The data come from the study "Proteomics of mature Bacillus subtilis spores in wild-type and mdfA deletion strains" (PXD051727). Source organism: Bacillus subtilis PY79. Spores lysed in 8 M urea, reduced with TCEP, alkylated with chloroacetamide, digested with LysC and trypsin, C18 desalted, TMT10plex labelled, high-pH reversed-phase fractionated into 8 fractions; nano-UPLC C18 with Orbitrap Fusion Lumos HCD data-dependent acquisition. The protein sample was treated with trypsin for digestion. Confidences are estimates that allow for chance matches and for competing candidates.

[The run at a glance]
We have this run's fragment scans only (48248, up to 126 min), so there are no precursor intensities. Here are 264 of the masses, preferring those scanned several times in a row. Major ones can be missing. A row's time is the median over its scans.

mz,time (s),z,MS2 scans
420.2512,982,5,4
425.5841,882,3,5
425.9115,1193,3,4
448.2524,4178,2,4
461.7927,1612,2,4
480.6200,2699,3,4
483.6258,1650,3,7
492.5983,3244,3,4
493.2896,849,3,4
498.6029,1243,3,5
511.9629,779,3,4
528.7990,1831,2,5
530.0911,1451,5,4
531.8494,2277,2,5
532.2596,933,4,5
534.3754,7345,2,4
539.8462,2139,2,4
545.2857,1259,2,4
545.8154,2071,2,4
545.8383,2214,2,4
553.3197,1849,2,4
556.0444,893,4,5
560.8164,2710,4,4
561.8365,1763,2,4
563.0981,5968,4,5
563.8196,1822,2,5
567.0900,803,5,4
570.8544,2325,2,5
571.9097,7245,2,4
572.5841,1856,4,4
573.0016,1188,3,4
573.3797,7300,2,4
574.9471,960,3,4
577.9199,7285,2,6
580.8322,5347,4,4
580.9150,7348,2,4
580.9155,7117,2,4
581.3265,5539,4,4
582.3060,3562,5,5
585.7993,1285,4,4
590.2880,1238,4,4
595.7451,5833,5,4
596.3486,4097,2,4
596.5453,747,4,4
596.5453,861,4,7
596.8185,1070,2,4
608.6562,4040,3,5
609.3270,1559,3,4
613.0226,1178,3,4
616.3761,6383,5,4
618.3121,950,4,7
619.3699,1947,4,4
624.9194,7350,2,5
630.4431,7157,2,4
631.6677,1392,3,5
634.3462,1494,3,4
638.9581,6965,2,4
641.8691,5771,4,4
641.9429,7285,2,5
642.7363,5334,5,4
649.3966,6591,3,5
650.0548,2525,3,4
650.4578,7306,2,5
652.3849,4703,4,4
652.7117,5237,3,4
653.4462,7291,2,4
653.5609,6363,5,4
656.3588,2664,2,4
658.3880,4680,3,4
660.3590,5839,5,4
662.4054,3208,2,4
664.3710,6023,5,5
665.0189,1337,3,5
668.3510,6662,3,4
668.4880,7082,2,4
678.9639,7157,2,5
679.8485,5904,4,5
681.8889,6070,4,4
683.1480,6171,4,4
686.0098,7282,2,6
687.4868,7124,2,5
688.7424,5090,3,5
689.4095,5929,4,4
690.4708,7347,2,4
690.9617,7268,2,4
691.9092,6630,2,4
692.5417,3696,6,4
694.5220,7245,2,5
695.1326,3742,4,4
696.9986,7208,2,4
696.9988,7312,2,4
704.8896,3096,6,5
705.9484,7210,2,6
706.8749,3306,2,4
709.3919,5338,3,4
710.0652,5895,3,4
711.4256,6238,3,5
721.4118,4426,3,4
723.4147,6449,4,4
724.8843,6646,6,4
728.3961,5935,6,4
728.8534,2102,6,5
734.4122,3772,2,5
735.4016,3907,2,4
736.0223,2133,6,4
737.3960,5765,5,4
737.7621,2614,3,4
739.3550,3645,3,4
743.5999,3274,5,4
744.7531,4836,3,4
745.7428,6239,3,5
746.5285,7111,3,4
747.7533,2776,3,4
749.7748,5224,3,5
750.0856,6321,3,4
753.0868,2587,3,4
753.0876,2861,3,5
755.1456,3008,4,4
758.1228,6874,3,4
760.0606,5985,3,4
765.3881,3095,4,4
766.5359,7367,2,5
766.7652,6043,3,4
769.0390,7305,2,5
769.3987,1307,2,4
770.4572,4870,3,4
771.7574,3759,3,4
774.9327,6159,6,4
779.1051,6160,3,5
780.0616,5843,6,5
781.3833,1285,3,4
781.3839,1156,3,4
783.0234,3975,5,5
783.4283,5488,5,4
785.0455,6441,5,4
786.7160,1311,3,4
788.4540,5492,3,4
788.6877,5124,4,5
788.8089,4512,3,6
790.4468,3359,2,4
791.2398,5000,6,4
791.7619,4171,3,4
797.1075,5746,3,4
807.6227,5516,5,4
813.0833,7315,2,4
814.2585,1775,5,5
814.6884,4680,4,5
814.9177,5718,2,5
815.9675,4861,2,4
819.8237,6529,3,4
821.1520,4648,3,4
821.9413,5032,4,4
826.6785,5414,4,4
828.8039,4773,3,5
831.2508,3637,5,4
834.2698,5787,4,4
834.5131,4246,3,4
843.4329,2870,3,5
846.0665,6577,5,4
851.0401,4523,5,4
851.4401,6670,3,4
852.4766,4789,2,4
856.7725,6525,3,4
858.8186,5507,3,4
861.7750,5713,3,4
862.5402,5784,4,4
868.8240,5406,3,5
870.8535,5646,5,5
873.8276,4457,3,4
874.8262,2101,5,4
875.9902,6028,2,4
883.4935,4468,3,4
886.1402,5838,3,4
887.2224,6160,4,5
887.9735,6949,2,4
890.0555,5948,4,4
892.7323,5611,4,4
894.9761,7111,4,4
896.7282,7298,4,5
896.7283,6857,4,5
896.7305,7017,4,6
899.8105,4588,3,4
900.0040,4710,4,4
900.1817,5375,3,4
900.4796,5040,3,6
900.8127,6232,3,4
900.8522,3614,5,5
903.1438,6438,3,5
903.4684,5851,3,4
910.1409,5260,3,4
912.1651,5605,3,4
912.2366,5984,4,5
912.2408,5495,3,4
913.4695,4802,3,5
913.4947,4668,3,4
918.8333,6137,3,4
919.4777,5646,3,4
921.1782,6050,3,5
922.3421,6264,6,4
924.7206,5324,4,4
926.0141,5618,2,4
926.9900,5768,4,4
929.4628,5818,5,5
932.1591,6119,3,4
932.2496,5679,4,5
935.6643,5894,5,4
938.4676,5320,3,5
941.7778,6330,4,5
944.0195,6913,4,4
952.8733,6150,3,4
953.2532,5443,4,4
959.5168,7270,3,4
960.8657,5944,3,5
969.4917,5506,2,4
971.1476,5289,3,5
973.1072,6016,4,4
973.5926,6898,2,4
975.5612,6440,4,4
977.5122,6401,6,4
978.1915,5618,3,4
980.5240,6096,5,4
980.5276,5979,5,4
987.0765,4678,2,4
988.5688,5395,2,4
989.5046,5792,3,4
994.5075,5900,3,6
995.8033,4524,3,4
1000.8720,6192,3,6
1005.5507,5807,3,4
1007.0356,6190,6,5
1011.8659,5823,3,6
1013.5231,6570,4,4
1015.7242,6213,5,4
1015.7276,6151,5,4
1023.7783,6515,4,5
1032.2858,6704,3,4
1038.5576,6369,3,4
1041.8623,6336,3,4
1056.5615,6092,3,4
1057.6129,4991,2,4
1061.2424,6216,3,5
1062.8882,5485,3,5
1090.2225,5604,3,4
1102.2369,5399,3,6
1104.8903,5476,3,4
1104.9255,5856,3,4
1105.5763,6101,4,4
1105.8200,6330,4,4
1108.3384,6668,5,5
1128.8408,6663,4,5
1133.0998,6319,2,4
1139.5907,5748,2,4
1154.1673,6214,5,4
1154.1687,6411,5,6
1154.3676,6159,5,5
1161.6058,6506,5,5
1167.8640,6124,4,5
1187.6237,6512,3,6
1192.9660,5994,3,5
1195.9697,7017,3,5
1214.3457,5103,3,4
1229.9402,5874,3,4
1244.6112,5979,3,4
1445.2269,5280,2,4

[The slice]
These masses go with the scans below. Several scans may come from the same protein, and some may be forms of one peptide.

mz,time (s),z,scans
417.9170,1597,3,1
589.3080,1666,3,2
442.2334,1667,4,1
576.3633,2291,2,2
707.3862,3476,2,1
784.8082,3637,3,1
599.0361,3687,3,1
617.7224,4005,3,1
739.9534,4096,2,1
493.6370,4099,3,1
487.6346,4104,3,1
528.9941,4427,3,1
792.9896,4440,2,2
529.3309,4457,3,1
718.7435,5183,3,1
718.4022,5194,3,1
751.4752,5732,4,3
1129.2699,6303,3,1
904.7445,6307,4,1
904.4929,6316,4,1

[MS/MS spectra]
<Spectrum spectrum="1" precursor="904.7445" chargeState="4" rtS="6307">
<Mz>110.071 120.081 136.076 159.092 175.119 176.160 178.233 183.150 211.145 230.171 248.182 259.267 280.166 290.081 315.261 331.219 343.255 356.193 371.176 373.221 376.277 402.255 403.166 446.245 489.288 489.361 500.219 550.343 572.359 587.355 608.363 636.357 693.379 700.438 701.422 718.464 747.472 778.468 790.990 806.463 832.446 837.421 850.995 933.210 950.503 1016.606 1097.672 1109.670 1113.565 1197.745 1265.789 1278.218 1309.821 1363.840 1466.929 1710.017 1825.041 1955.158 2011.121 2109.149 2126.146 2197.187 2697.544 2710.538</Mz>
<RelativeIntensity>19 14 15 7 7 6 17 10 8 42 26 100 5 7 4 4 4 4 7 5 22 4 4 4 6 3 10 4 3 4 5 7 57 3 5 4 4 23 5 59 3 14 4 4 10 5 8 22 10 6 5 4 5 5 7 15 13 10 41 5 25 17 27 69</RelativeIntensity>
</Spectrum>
Top candidate: [TMT6plex]-TASFGIPLC[Carbamidomethyl]ELADWDENK[TMT6plex]PQALILTPTR via the M+1 peak (prob. 0.50) / [TMT6plex]-TASFGIPLC[Carbamidomethyl]ELANWDENK[TMT6plex]PQALILTPTR via the M+2 peak (prob. 0.20) / [TMT6plex]-TASFGIPLC[Carbamidomethyl]ELAN[Deamidated]WDENK[TMT6plex]PQALILTPTR via the M+1 peak (prob. 0.20)
Annotation for the leading candidate: 120.081: Imm-F, 159.092: Imm-W, 175.119: y1, 230.171: tag ion, 331.219: b1, 356.193: y3-NH3, 371.176: internal-PLC[Carbamidomethyl], 373.221: y3, 402.255: b2, 403.166: internal-LC[Carbamidomethyl]E, 489.288: b3, 500.219: internal-PLC[Carbamidomethyl]E, 587.355: y5, 608.363: a4, 636.357: b4, 693.379: b5, 700.438: y6, 778.468: a6, 790.990: y12++, 806.463: b6, 1016.606: b8, 1109.670: y10, 1466.929: y11, 1710.017: y13, 1825.041: y14, 2011.121: y15, 2126.146: y16, 2197.187: y17

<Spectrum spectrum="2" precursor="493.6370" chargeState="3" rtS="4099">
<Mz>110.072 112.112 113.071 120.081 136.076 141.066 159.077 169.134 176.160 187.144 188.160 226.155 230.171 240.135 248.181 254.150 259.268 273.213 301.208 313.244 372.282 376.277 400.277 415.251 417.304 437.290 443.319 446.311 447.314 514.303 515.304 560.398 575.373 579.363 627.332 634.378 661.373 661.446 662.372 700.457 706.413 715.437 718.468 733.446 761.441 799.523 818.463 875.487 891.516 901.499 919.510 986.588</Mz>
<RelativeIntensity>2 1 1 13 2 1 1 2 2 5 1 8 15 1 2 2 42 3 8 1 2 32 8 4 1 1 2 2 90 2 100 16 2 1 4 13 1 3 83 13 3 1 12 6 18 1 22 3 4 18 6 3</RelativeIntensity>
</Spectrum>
Top candidate: [TMT6plex]-AVDFVGTIAK[TMT6plex] (prob. 0.99)
Annotation: 120.081: Imm-F, 141.066: internal-GT-H2O, 159.077: internal-GT, 230.171: tag ion, 273.213: a1, 301.208: b1, 372.282: a2, 376.277: y1, 400.277: b2, 447.314: y2, 515.304: b3, 560.398: y3, 634.378: a4, 661.446: y4, 662.372: b4, 700.457: y5-H2O, 718.468: y5, 733.446: a5, 761.441: b5, 799.523: y6-H2O, 818.463: b6, 891.516: a7, 901.499: b7-H2O, 919.510: b7

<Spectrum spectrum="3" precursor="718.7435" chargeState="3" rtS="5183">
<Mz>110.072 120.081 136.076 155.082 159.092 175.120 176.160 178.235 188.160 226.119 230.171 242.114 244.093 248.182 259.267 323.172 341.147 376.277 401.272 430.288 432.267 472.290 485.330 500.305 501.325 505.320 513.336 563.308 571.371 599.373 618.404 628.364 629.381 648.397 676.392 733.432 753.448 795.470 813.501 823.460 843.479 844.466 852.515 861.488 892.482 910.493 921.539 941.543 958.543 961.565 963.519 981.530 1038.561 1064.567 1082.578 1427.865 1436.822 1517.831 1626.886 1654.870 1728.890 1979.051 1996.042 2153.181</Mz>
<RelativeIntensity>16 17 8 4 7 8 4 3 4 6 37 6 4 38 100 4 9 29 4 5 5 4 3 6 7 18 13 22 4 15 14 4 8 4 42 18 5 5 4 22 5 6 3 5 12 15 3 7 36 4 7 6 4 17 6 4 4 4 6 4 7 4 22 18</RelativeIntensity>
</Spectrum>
Top candidate: [TMT6plex]-TTMLFSATLPQDIEK[TMT6plex] via the M+1 peak (prob. 0.90)
Annotation: 120.081: Imm-F, 226.119: internal-PQ, 230.171: tag ion, 244.093: internal-QD, 341.147: internal-PQD, 376.277: y1, 432.267: b2, 505.320: y2, 563.308: b3, 618.404: y3, 648.397: a4, 676.392: b4, 733.432: y4, 795.470: a5, 823.460: b5, 843.479: y5-H2O, 844.466: y5-NH3, 861.488: y5, 892.482: b6-H2O, 910.493: b6, 958.543: y6, 963.519: b7-H2O, 981.530: b7, 1064.567: b8-H2O, 1082.578: b8

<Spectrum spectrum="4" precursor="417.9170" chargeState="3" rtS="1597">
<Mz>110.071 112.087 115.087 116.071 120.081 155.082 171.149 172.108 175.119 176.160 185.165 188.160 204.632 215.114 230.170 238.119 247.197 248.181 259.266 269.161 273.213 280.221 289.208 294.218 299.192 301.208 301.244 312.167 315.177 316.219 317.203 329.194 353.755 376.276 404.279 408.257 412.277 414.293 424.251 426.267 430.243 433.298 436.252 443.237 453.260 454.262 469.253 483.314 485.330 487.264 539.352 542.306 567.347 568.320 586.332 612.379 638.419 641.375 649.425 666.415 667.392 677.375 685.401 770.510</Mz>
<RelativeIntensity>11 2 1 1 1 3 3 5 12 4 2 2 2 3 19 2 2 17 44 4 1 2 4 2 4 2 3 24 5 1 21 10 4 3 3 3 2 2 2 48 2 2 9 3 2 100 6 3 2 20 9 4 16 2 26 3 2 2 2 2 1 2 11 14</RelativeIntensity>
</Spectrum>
Top candidate: [TMT6plex]-SHIVVGTPGR (prob. 0.99)
Annotation: 110.071: Imm-H, 112.087: Imm-R-NH3, 155.082: internal-PG, 175.119: y1, 215.114: y2-NH3, 230.170: tag ion, 289.208: a1, 312.167: y3-NH3, 317.203: b1, 329.194: y3, 426.267: a2, 430.243: y4, 436.252: b2-H2O, 454.262: b2, 469.253: y5-H2O, 487.264: y5, 539.352: a3, 567.347: b3, 568.320: y6-H2O, 586.332: y6, 638.419: a4, 666.415: b4, 667.392: y7-H2O, 685.401: y7

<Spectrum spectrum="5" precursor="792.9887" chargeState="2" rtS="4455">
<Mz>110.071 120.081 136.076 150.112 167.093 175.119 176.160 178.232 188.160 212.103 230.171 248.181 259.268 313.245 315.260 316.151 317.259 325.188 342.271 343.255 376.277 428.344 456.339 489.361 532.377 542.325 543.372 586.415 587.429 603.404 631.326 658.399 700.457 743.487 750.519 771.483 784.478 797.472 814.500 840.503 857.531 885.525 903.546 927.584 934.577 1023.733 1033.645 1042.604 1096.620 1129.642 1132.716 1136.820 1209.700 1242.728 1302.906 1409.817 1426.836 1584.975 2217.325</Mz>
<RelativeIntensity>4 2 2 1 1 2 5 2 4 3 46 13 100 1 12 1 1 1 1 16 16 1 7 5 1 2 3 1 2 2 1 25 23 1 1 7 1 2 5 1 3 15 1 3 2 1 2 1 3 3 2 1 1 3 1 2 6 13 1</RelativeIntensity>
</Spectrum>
Top candidate: [TMT6plex]-ILSDLNPNIK[TMT6plex] (prob. 0.99)
Annotation: 230.171: tag ion, 315.260: a1, 316.151: internal-LSD, 325.188: internal-LNP, 343.255: b1, 376.277: y1, 428.344: a2, 456.339: b2, 489.361: y2, 543.372: b3, 603.404: y3, 658.399: b4, 700.457: y4, 743.487: a5, 771.483: b5, 784.478: prec-NH3++, 797.472: y5-NH3, 814.500: y5, 857.531: a6, 885.525: b6, 927.584: y6, 1042.604: y7, 1096.620: b8, 1129.642: y8, 1209.700: b9, 1242.728: y9, 1584.975: prec

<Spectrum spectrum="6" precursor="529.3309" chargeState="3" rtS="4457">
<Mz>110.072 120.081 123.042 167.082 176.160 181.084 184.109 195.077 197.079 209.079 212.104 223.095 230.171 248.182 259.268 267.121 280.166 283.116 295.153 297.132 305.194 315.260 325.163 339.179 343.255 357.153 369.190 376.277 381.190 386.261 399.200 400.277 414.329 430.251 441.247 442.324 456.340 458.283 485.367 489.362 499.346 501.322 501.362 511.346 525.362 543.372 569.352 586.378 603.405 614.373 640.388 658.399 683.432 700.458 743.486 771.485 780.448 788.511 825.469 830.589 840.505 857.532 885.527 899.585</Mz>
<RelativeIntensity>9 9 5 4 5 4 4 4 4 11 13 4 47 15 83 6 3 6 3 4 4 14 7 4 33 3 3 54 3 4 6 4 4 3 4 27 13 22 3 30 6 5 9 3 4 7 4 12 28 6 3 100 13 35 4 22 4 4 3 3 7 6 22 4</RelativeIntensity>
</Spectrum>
Top candidate: [TMT6plex]-ILSDLNPNIK[TMT6plex] via the M+1 peak (prob. 0.99)
Annotation: 184.109: internal-NP-CO, 212.104: internal-NP, 230.171: tag ion, 315.260: a1, 343.255: b1, 376.277: y1, 456.340: b2, 489.362: y2, 525.362: b3-H2O, 543.372: b3, 586.378: y3-NH3, 603.405: y3, 640.388: b4-H2O, 658.399: b4, 683.432: y4-NH3, 700.458: y4, 743.486: a5, 771.485: b5, 857.532: a6, 885.527: b6

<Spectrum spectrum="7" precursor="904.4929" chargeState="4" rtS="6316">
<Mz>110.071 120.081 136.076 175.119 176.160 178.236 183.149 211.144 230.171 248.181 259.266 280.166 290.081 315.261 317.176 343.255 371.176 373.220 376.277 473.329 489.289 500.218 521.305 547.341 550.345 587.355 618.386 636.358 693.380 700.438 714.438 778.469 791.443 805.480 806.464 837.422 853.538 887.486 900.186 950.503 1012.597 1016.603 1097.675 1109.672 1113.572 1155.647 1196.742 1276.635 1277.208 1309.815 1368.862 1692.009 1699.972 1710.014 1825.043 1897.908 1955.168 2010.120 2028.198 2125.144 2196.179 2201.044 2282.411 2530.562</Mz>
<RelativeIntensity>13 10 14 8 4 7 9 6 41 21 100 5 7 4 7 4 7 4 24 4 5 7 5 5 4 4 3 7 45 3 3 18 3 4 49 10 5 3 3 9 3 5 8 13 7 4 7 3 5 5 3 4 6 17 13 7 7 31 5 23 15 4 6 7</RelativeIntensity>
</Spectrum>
Top candidate: [TMT6plex]-TASFGIPLC[Carbamidomethyl]ELADWDENK[TMT6plex]PQALILTPTR (prob. 0.55) / [TMT6plex]-TASFGIPLC[Carbamidomethyl]ELANWDENK[TMT6plex]PQALILTPTR via the M+1 peak (prob. 0.35)
Another sequence also explains some of the peaks.
Annotation for the leading candidate: 120.081: Imm-F, 175.119: y1, 230.171: tag ion, 371.176: internal-PLC[Carbamidomethyl], 373.220: y3, 489.289: b3, 500.218: internal-PLC[Carbamidomethyl]E, 587.355: y5, 636.358: b4, 693.380: b5, 700.438: y6, 778.469: a6, 806.464: b6, 1016.603: b8, 1109.672: y10, 1155.647: y18++, 1692.009: y13-H2O, 1710.014: y13, 1825.043: y14

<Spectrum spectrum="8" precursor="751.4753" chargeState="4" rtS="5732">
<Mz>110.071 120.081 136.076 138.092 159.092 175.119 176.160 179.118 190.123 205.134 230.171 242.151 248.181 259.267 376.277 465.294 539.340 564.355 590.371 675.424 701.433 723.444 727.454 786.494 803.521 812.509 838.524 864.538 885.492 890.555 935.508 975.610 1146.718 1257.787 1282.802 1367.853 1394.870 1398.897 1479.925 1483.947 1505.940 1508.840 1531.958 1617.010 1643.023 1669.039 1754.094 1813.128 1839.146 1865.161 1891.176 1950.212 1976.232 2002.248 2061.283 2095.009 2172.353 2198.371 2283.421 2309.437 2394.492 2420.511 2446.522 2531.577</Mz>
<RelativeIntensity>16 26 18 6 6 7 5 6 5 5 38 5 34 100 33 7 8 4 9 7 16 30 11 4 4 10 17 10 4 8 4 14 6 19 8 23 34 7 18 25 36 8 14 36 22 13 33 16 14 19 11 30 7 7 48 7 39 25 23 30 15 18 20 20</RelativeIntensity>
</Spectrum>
Top candidate: no confident match

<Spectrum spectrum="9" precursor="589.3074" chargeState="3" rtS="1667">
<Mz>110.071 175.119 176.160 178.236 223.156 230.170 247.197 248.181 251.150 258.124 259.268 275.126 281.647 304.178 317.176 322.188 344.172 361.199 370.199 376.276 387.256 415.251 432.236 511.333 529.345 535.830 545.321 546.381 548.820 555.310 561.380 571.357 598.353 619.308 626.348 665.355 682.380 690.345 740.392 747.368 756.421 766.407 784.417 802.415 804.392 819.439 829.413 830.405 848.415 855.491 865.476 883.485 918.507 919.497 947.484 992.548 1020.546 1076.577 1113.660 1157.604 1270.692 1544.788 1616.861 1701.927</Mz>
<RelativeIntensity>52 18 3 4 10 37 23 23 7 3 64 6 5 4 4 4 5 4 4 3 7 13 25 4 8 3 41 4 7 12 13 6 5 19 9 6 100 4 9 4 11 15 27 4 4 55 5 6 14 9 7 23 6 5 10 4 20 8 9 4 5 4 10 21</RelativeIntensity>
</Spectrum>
Top candidate: [TMT6plex]-GQM[Oxidation]GAGTVHHIAWR (prob. 0.99)
Annotation: 110.071: Imm-H, 175.119: y1, 223.156: internal-HI-CO, 230.170: tag ion, 251.150: internal-HI, 258.124: internal-AW, 275.126: internal-HH, 322.188: internal-HIA, 344.172: y2-NH3, 361.199: y2, 387.256: a2, 415.251: b2, 432.236: y3, 545.321: y4, 555.310: b4-CH4SO, 619.308: b4, 626.348: b5-CH4SO, 665.355: y5-NH3, 682.380: y5, 690.345: b5, 747.368: b6, 784.417: b7-CH4SO, 802.415: y6-NH3, 819.439: y6, 830.405: b7-H2O, 848.415: b7, 883.485: b8-CH4SO, 918.507: y7, 947.484: b8, 1020.546: b9-CH4SO, 1076.577: y9, 1157.604: b10-CH4SO, 1270.692: b11-CH4SO

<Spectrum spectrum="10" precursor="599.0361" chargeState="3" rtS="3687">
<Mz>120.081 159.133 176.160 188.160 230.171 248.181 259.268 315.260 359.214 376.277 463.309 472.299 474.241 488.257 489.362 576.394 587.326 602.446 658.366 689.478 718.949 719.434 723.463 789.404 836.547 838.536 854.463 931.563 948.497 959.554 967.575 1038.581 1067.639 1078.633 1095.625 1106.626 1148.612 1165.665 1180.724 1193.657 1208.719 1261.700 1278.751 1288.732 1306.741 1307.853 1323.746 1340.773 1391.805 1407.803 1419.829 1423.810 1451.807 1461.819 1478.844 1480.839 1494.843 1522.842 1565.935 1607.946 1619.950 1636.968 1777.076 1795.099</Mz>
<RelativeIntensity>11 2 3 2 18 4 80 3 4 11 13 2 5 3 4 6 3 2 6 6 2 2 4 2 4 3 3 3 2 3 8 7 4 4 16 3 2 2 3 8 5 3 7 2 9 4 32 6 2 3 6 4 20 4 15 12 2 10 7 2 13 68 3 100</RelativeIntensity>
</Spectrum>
Top candidate: [TMT6plex]-EENK[TMT6plex]FSLLK[TMT6plex] (prob. 0.90)
Annotation: 120.081: Imm-F, 230.171: tag ion, 359.214: b1, 376.277: y1, 488.257: b2, 489.362: y2, 602.446: y3, 689.478: y4, 718.949: y8++, 836.547: y5, 931.563: a4, 959.554: b4, 1078.633: a5, 1106.626: b5, 1165.665: a6, 1193.657: b6, 1278.751: a7, 1288.732: b7-H2O, 1306.741: b7, 1307.853: y7, 1419.829: b8, 1795.099: prec
Probable second peptide in the scan: [TMT6plex]-NK[TMT6plex]HEQIDQAFFLSK[TMT6plex], 4+, precursor 598.85. Ions: 463.309: y2, 576.394: y3, 723.463: y4, 838.536: b3, 967.575: b4, 1208.719: b6, 1323.746: b7, 1451.807: b8, 1522.842: b9

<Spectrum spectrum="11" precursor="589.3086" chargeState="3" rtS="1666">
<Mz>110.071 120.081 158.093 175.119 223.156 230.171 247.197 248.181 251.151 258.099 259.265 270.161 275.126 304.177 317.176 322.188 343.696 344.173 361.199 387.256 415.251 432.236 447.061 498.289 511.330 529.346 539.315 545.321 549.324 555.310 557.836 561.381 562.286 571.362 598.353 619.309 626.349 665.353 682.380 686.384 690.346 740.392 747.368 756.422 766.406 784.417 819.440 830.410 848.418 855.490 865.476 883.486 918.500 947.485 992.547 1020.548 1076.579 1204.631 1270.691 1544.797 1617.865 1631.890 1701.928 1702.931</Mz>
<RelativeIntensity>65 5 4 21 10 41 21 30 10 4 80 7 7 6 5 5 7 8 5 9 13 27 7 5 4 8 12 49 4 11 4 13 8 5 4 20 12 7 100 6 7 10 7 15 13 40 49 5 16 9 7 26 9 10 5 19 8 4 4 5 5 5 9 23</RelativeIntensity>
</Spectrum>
The same precursor as scan 9 and at about the same time. Recurring here: scan 9's y1, y2, y3, y4, y5, y6, y7 and y9.
Top candidate: [TMT6plex]-GQM[Oxidation]GAGTVHHIAWR (prob. 0.99)
Annotation: 110.071: Imm-H, 158.093: y1-NH3, 175.119: y1, 223.156: internal-HI-CO, 230.171: tag ion, 251.151: internal-HI, 275.126: internal-HH, 322.188: internal-HIA, 344.173: y2-NH3, 361.199: y2, 387.256: a2, 415.251: b2, 432.236: y3, 498.289: b3-CH4SO, 545.321: y4, 555.310: b4-CH4SO, 562.286: b3, 619.309: b4, 626.349: b5-CH4SO, 665.353: y5-NH3, 682.380: y5, 690.346: b5, 747.368: b6, 784.417: b7-CH4SO, 819.440: y6, 830.410: b7-H2O, 848.418: b7, 883.486: b8-CH4SO, 918.500: y7, 947.485: b8, 1020.548: b9-CH4SO, 1076.579: y9, 1204.631: y11, 1270.691: b11-CH4SO

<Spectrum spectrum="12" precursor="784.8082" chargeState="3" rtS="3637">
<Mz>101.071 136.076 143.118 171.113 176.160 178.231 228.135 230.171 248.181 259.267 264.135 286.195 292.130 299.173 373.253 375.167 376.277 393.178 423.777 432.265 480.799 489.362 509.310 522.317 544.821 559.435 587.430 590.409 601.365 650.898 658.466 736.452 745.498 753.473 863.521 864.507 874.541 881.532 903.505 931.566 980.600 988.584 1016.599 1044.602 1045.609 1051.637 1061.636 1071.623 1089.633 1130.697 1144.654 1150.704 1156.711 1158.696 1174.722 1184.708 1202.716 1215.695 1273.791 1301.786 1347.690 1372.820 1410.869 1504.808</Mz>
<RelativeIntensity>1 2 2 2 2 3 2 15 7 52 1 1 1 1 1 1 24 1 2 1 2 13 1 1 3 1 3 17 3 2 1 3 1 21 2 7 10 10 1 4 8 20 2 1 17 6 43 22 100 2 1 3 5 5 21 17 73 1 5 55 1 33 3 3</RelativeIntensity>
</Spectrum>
Top candidate: [TMT6plex]-K[TMT6plex]ASEGGTIVAVQYTIK[TMT6plex] (prob. 0.99)
Annotation: 101.071: Imm-Q, 136.076: Imm-Y, 143.118: internal-VA-CO, 171.113: internal-VA, 228.135: internal-VQ, 230.171: tag ion, 264.135: internal-QY-CO, 292.130: internal-QY, 299.173: internal-AVQ, 373.253: b3++, 375.167: internal-QYT-H2O, 376.277: y1, 393.178: internal-QYT, 432.265: y5-H2O++, 489.362: y2, 559.435: a1, 587.430: b1, 590.409: y3, 658.466: b2, 736.452: b11++, 745.498: b3, 753.473: y4, 863.521: y5-H2O, 864.507: y5-NH3, 874.541: b4, 881.532: y5, 931.566: b5, 980.600: y6, 988.584: b6, 1051.637: y7, 1061.636: a7, 1071.623: b7-H2O, 1089.633: b7, 1150.704: y8, 1174.722: a8, 1184.708: b8-H2O, 1202.716: b8, 1273.791: a9, 1301.786: b9, 1372.820: b10

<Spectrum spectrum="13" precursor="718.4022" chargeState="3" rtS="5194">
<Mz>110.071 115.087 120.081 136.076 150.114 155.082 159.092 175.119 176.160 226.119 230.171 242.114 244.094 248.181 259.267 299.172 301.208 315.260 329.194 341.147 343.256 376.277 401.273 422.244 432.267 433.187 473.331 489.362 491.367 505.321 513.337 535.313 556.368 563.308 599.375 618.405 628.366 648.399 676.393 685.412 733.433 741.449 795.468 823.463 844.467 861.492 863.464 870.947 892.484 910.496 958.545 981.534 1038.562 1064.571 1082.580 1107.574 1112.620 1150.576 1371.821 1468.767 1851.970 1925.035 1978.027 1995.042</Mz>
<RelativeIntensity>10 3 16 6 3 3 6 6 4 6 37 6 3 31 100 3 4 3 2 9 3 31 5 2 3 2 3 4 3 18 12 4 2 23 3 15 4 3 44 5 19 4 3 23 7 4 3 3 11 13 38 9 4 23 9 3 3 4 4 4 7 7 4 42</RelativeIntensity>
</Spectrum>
Top candidate: [TMT6plex]-TTMLFSATLPQDIEK[TMT6plex] (prob. 0.99)
Annotation: 120.081: Imm-F, 226.119: internal-PQ, 230.171: tag ion, 244.094: internal-QD, 341.147: internal-PQD, 376.277: y1, 422.244: y5-H2O++, 432.267: b2, 505.321: y2, 535.313: a3, 563.308: b3, 618.405: y3, 648.399: a4, 676.393: b4, 733.433: y4, 795.468: a5, 823.463: b5, 844.467: y5-NH3, 861.492: y5, 892.484: b6-H2O, 910.496: b6, 958.545: y6, 981.534: b7, 1064.571: b8-H2O, 1082.580: b8

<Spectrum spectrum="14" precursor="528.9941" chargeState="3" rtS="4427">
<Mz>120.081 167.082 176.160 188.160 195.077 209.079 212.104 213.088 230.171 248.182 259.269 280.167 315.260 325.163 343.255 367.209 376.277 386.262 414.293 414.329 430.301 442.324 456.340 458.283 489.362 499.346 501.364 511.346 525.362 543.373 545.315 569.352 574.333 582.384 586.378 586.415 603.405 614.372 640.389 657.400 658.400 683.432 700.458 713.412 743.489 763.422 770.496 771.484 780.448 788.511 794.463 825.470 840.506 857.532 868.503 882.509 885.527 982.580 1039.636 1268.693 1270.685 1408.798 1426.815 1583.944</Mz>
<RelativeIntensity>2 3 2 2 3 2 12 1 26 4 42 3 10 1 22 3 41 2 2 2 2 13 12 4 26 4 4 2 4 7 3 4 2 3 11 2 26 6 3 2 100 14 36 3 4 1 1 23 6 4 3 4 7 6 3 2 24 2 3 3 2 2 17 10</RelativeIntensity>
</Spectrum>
The same neutral mass as scan 5, at another charge and at about the same time. Shared peaks include that scan's b3, b4, b5, b6, y1, y2, y3 and y4.
Top candidate: [TMT6plex]-ILSDLNPNIK[TMT6plex] (prob. 0.99)
Annotation: 212.104: internal-NP, 230.171: tag ion, 315.260: a1, 343.255: b1, 376.277: y1, 456.340: b2, 489.362: y2, 525.362: b3-H2O, 543.373: b3, 586.378: y3-NH3, 603.405: y3, 640.389: b4-H2O, 658.400: b4, 683.432: y4-NH3, 700.458: y4, 743.489: a5, 771.484: b5, 857.532: a6, 868.503: b6-NH3, 885.527: b6, 982.580: b7

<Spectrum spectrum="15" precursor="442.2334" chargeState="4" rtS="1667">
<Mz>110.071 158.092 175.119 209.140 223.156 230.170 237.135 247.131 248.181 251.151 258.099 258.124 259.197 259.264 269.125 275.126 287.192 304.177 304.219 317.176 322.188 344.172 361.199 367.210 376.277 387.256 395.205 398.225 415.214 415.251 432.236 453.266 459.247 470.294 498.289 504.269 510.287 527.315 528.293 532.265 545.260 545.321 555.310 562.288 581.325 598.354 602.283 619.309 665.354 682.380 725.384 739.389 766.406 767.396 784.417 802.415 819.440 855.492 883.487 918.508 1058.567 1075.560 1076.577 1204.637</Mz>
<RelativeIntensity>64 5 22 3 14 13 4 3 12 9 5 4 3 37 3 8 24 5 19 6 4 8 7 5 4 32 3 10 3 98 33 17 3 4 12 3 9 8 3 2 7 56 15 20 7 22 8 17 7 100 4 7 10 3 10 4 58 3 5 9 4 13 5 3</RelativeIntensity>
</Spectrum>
The same neutral mass as scan 11, in a different charge state and at about the same time. Recurring here: scan 11's y2, y3, y4, y5, y6, y7, y9 and y11.
Top candidate: [TMT6plex]-GQM[Oxidation]GAGTVHHIAWR (prob. 0.99)
Annotation: 110.071: Imm-H, 158.092: y1-NH3, 175.119: y1, 209.140: internal-VH-CO, 223.156: internal-HI-CO, 230.170: tag ion, 237.135: internal-VH, 247.131: internal-HH-CO, 251.151: internal-HI, 258.124: internal-AW, 259.197: a1, 275.126: internal-HH, 287.192: b1, 322.188: internal-HIA, 344.172: y2-NH3, 361.199: y2, 387.256: a2, 395.205: internal-GTVH, 398.225: b2-NH3, 415.214: y3-NH3, 415.251: b2, 432.236: y3, 459.247: internal-HHIA, 498.289: b3-CH4SO, 510.287: y8++, 528.293: y4-NH3, 545.260: b3-NH3, 545.321: y4, 555.310: b4-CH4SO, 562.288: b3, 602.283: b4-NH3, 619.309: b4, 665.354: y5-NH3, 682.380: y5, 784.417: b7-CH4SO, 802.415: y6-NH3, 819.440: y6, 883.487: b8-CH4SO, 918.508: y7, 1058.567: y9-H2O, 1076.577: y9, 1204.637: y11

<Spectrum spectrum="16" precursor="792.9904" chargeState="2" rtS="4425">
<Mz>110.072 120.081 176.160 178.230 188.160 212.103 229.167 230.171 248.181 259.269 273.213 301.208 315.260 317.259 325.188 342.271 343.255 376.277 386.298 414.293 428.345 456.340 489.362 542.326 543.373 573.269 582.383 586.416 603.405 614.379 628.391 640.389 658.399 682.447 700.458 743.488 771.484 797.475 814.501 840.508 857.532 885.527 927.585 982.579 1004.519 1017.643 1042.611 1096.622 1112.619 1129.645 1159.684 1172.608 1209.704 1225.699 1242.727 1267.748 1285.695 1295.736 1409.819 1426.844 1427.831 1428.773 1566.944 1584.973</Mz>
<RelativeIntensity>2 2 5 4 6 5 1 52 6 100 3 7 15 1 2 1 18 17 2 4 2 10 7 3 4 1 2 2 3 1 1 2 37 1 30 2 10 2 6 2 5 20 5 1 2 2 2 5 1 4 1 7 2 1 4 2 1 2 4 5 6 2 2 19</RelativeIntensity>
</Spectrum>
The same precursor as scan 5. Recurring here: scan 5's y2, y3, y4, y5, y6, y7, y8 and y9.
Top candidate: [TMT6plex]-ILSDLNPNIK[TMT6plex] (prob. 0.99)
Annotation: 212.103: internal-NP, 230.171: tag ion, 315.260: a1, 325.188: internal-LNP, 343.255: b1, 376.277: y1, 428.345: a2, 456.340: b2, 489.362: y2, 543.373: b3, 603.405: y3, 640.389: b4-H2O, 658.399: b4, 682.447: y4-H2O, 700.458: y4, 743.488: a5, 771.484: b5, 797.475: y5-NH3, 814.501: y5, 857.532: a6, 885.527: b6, 927.585: y6, 982.579: b7, 1042.611: y7, 1096.622: b8, 1112.619: y8-NH3, 1129.645: y8, 1209.704: b9, 1225.699: y9-NH3, 1242.727: y9, 1584.973: prec
Probable second peptide in the scan: [TMT6plex]-ALPAPDFAAAVTGR, 2+, precursor 793.45. Ions: 414.293: b2, 582.383: b4, 1004.519: y10, 1172.608: y12, 1285.695: y13

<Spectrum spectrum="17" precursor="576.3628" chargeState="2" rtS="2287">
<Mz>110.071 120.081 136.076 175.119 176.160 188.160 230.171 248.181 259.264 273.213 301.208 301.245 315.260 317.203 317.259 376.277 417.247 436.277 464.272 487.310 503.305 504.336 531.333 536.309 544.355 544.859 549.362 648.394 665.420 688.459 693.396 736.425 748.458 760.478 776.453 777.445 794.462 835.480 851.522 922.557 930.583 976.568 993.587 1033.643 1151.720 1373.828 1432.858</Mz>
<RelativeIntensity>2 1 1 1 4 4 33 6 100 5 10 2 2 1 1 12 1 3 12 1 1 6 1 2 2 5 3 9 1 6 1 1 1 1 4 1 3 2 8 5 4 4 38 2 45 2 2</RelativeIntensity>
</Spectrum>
Top candidate: unidentified

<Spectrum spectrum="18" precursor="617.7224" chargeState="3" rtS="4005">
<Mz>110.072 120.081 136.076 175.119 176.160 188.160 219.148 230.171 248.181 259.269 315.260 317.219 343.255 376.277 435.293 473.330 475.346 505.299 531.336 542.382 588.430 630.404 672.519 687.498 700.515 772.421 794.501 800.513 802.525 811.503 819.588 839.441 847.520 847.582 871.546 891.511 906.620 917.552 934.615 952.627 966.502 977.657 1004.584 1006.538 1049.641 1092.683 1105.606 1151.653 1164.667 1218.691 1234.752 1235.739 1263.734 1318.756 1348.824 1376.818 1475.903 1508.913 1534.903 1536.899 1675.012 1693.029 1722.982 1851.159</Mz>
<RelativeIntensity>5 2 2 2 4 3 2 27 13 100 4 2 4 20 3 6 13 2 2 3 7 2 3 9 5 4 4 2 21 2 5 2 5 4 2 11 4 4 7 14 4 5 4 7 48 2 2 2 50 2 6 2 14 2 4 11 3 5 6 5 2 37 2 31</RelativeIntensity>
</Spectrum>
Top candidate: [TMT6plex]-LK[TMT6plex]FSN[Deamidated]DVIVK[TMT6plex] (prob. 0.99)
Annotation: 120.081: Imm-F, 230.171: tag ion, 315.260: a1, 343.255: b1, 376.277: y1, 475.346: y2, 588.430: y3, 672.519: a2, 687.498: y4, 700.515: b2, 802.525: y5, 819.588: a3, 847.582: b3, 906.620: a4, 917.552: y6, 934.615: b4, 1004.584: y7, 1049.641: b5, 1151.653: y8, 1164.667: b6, 1235.739: a7, 1263.734: b7, 1348.824: a8, 1376.818: b8, 1475.903: b9, 1508.913: y9, 1851.159: prec

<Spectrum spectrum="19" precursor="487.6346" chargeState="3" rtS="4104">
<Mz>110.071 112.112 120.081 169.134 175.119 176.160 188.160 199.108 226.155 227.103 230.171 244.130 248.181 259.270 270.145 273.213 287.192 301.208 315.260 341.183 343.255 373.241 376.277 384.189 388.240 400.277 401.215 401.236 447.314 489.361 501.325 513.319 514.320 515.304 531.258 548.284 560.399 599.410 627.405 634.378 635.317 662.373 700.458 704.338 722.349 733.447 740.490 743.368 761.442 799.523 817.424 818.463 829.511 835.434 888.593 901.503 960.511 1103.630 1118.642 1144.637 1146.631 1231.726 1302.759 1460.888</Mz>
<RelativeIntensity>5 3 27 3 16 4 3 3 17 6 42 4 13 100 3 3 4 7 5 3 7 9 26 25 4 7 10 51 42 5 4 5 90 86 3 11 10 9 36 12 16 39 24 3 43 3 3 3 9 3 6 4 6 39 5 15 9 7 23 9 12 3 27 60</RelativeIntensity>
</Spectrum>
Against scan 2, this peptide measures about 18.01 Da lighter. Recurring here: that scan's b2, b3, b4, b5, b6, y1, y2 and y3. Shifted by that mass: scan 2's b7 to 901.503, y5 to 700.458.
Top candidate: [TMT6plex]-AVDFVGT[Dehydrated]IAK[TMT6plex] (prob. 0.90)
Annotation: 120.081: Imm-F, 230.171: tag ion, 273.213: a1, 301.208: b1, 376.277: y1, 400.277: b2, 447.314: y2, 515.304: b3, 560.399: y3, 634.378: a4, 662.373: b4, 700.458: y5, 733.447: a5, 761.442: b5, 799.523: y6, 818.463: b6, 901.503: b7, 1460.888: prec

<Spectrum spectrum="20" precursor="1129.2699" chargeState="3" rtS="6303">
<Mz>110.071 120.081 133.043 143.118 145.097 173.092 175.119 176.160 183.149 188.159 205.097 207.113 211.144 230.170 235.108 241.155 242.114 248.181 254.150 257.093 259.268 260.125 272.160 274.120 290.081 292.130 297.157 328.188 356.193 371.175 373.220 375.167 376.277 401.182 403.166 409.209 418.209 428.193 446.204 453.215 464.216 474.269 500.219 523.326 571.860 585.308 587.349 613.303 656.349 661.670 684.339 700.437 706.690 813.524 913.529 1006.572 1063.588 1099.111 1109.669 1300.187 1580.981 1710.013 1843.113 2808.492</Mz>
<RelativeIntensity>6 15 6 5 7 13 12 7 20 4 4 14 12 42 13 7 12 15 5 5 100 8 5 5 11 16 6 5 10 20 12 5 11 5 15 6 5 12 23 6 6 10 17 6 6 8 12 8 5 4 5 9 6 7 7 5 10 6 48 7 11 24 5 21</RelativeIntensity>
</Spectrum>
Top candidate: TASFGIPLC[Carbamidomethyl]ELADWDENK[TMT6plex]PQALILTPTR (prob. 0.90)
Annotation: 120.081: Imm-F, 133.043: Imm-C(cam), 145.097: a2, 173.092: b2, 175.119: y1, 230.170: tag ion, 242.114: b3-H2O, 260.125: b3, 274.120: internal-SFG-H2O, 292.130: internal-SFG, 297.157: internal-PQA, 356.193: y3-NH3, 371.175: internal-PLC[Carbamidomethyl], 373.220: y3, 403.166: internal-LC[Carbamidomethyl]E, 446.204: b5-H2O, 464.216: b5, 474.269: y4, 500.219: internal-PLC[Carbamidomethyl]E, 523.326: internal-PQALI, 587.349: y5, 613.303: internal-PLC[Carbamidomethyl]EL, 656.349: b7-H2O, 684.339: internal-PLC[Carbamidomethyl]ELA, 700.437: y6, 813.524: y7, 1063.588: y16++, 1099.111: y17++, 1109.669: y10, 1300.187: y20++, 1580.981: y12, 1710.013: y13

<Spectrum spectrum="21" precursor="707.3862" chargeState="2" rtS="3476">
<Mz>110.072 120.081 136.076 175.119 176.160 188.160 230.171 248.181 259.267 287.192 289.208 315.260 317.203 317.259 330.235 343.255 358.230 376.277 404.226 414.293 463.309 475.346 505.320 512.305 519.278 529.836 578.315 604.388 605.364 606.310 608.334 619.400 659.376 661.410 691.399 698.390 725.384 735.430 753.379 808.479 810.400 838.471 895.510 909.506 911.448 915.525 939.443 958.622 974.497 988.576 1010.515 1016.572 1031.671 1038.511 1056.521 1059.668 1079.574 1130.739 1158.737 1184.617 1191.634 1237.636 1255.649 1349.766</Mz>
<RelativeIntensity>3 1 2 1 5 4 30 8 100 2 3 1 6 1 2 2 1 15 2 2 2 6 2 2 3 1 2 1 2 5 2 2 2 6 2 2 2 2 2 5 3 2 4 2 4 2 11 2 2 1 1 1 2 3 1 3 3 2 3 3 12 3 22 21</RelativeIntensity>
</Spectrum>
Top candidate: [TMT6plex]-GAM[Oxidation]AFWEK[TMT6plex] (prob. 0.90)
Annotation: 120.081: Imm-F, 230.171: tag ion, 287.192: b1, 330.235: a2, 358.230: b2, 376.277: y1, 505.320: y2, 512.305: b4-CH4SO, 659.376: b5-CH4SO, 691.399: y3, 838.471: y4, 909.506: y5, 974.497: b7-CH4SO

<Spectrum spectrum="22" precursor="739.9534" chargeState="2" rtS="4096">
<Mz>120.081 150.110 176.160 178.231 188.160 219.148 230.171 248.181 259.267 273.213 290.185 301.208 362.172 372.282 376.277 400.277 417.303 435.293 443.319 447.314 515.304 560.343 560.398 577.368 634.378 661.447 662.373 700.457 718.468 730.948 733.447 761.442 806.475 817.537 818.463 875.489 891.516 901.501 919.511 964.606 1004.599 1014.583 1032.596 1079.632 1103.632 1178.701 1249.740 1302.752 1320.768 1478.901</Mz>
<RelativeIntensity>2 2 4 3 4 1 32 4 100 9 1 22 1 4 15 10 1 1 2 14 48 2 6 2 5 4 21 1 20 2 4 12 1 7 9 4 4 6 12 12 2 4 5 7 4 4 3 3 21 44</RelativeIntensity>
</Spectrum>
Same neutral mass as scan 2, at another charge and at about the same time. Shared peaks include that scan's b5, b6, b7, y1, y2, y3, y4 and y5.
Top candidate: [TMT6plex]-AVDFVGTIAK[TMT6plex] (prob. 0.99)
Annotation: 120.081: Imm-F, 230.171: tag ion, 273.213: a1, 301.208: b1, 362.172: internal-VDF, 372.282: a2, 376.277: y1, 400.277: b2, 447.314: y2, 515.304: b3, 560.398: y3, 634.378: a4, 661.447: y4, 662.373: b4, 700.457: y5-H2O, 718.468: y5, 730.948: prec-H2O++, 733.447: a5, 761.442: b5, 817.537: y6, 818.463: b6, 891.516: a7, 901.501: b7-H2O, 919.511: b7, 964.606: y7, 1004.599: a8, 1014.583: b8-H2O, 1032.596: b8, 1079.632: y8, 1103.632: b9, 1178.701: y9, 1478.901: prec

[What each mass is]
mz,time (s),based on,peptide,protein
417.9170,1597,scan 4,[TMT6plex]-SHIVVGTPGR,dbpA
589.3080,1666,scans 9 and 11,[TMT6plex]-GQM[Oxidation]GAGTVHHIAWR,mhqO
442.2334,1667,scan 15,[TMT6plex]-GQM[Oxidation]GAGTVHHIAWR,mhqO
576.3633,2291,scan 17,unassigned,-
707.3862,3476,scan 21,[TMT6plex]-GAM[Oxidation]AFWEK[TMT6plex],mhqO
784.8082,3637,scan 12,[TMT6plex]-K[TMT6plex]ASEGGTIVAVQYTIK[TMT6plex],yxkC
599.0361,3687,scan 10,[TMT6plex]-EENK[TMT6plex]FSLLK[TMT6plex],dbpA
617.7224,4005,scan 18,[TMT6plex]-LK[TMT6plex]FSN[Deamidated]DVIVK[TMT6plex],yxkC
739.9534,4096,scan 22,[TMT6plex]-AVDFVGTIAK[TMT6plex],dbpA
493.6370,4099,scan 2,[TMT6plex]-AVDFVGTIAK[TMT6plex],dbpA
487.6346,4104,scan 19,[TMT6plex]-AVDFVGT[Dehydrated]IAK[TMT6plex],dbpA
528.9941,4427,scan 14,[TMT6plex]-ILSDLNPNIK[TMT6plex],yxkC
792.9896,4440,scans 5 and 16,[TMT6plex]-ILSDLNPNIK[TMT6plex],yxkC
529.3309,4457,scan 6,[TMT6plex]-ILSDLNPNIK[TMT6plex] via the M+1 peak,yxkC
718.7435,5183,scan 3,[TMT6plex]-TTMLFSATLPQDIEK[TMT6plex] via the M+1 peak,dbpA
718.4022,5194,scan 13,[TMT6plex]-TTMLFSATLPQDIEK[TMT6plex],dbpA
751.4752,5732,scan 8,unassigned,-
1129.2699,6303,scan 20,TASFGIPLC[Carbamidomethyl]ELADWDENK[TMT6plex]PQALILTPTR,dbpA (or a close relative)
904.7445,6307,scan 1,[TMT6plex]-TASFGIPLC[Carbamidomethyl]ELADWDENK[TMT6plex]PQALILTPTR via the M+1 peak (only a guess),"dbpA (or a close relative), if the peptide is right"
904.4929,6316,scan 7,[TMT6plex]-TASFGIPLC[Carbamidomethyl]ELADWDENK[TMT6plex]PQALILTPTR (uncertain),"dbpA (or a close relative), if the peptide is right"

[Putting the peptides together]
- Scans 2, 3, 4, 10, 13, 19, 20 and 22: 5 peptides of ATP-dependent RNA helicase DbpA (dbpA, P42305). These scans cover residues 53-80, 121-130, 177-191, 224-232 and 418-427 of its 479 residues. 1 of the peptides could also come from a close relative. Scans 1 and 7 may belong here too.
- Scans 5, 6, 12, 14, 16 and 18: 3 peptides of Uncharacterized protein YxkC (yxkC, P94356). These scans cover residues 78-93, 139-148 and 169-178 of its 180 residues.
- Scans 9, 11, 15 and 21: 2 peptides of Putative ring-cleaving dioxygenase MhqO (mhqO, P96693). These scans cover residues 89-96 and 208-221 of its 312 residues.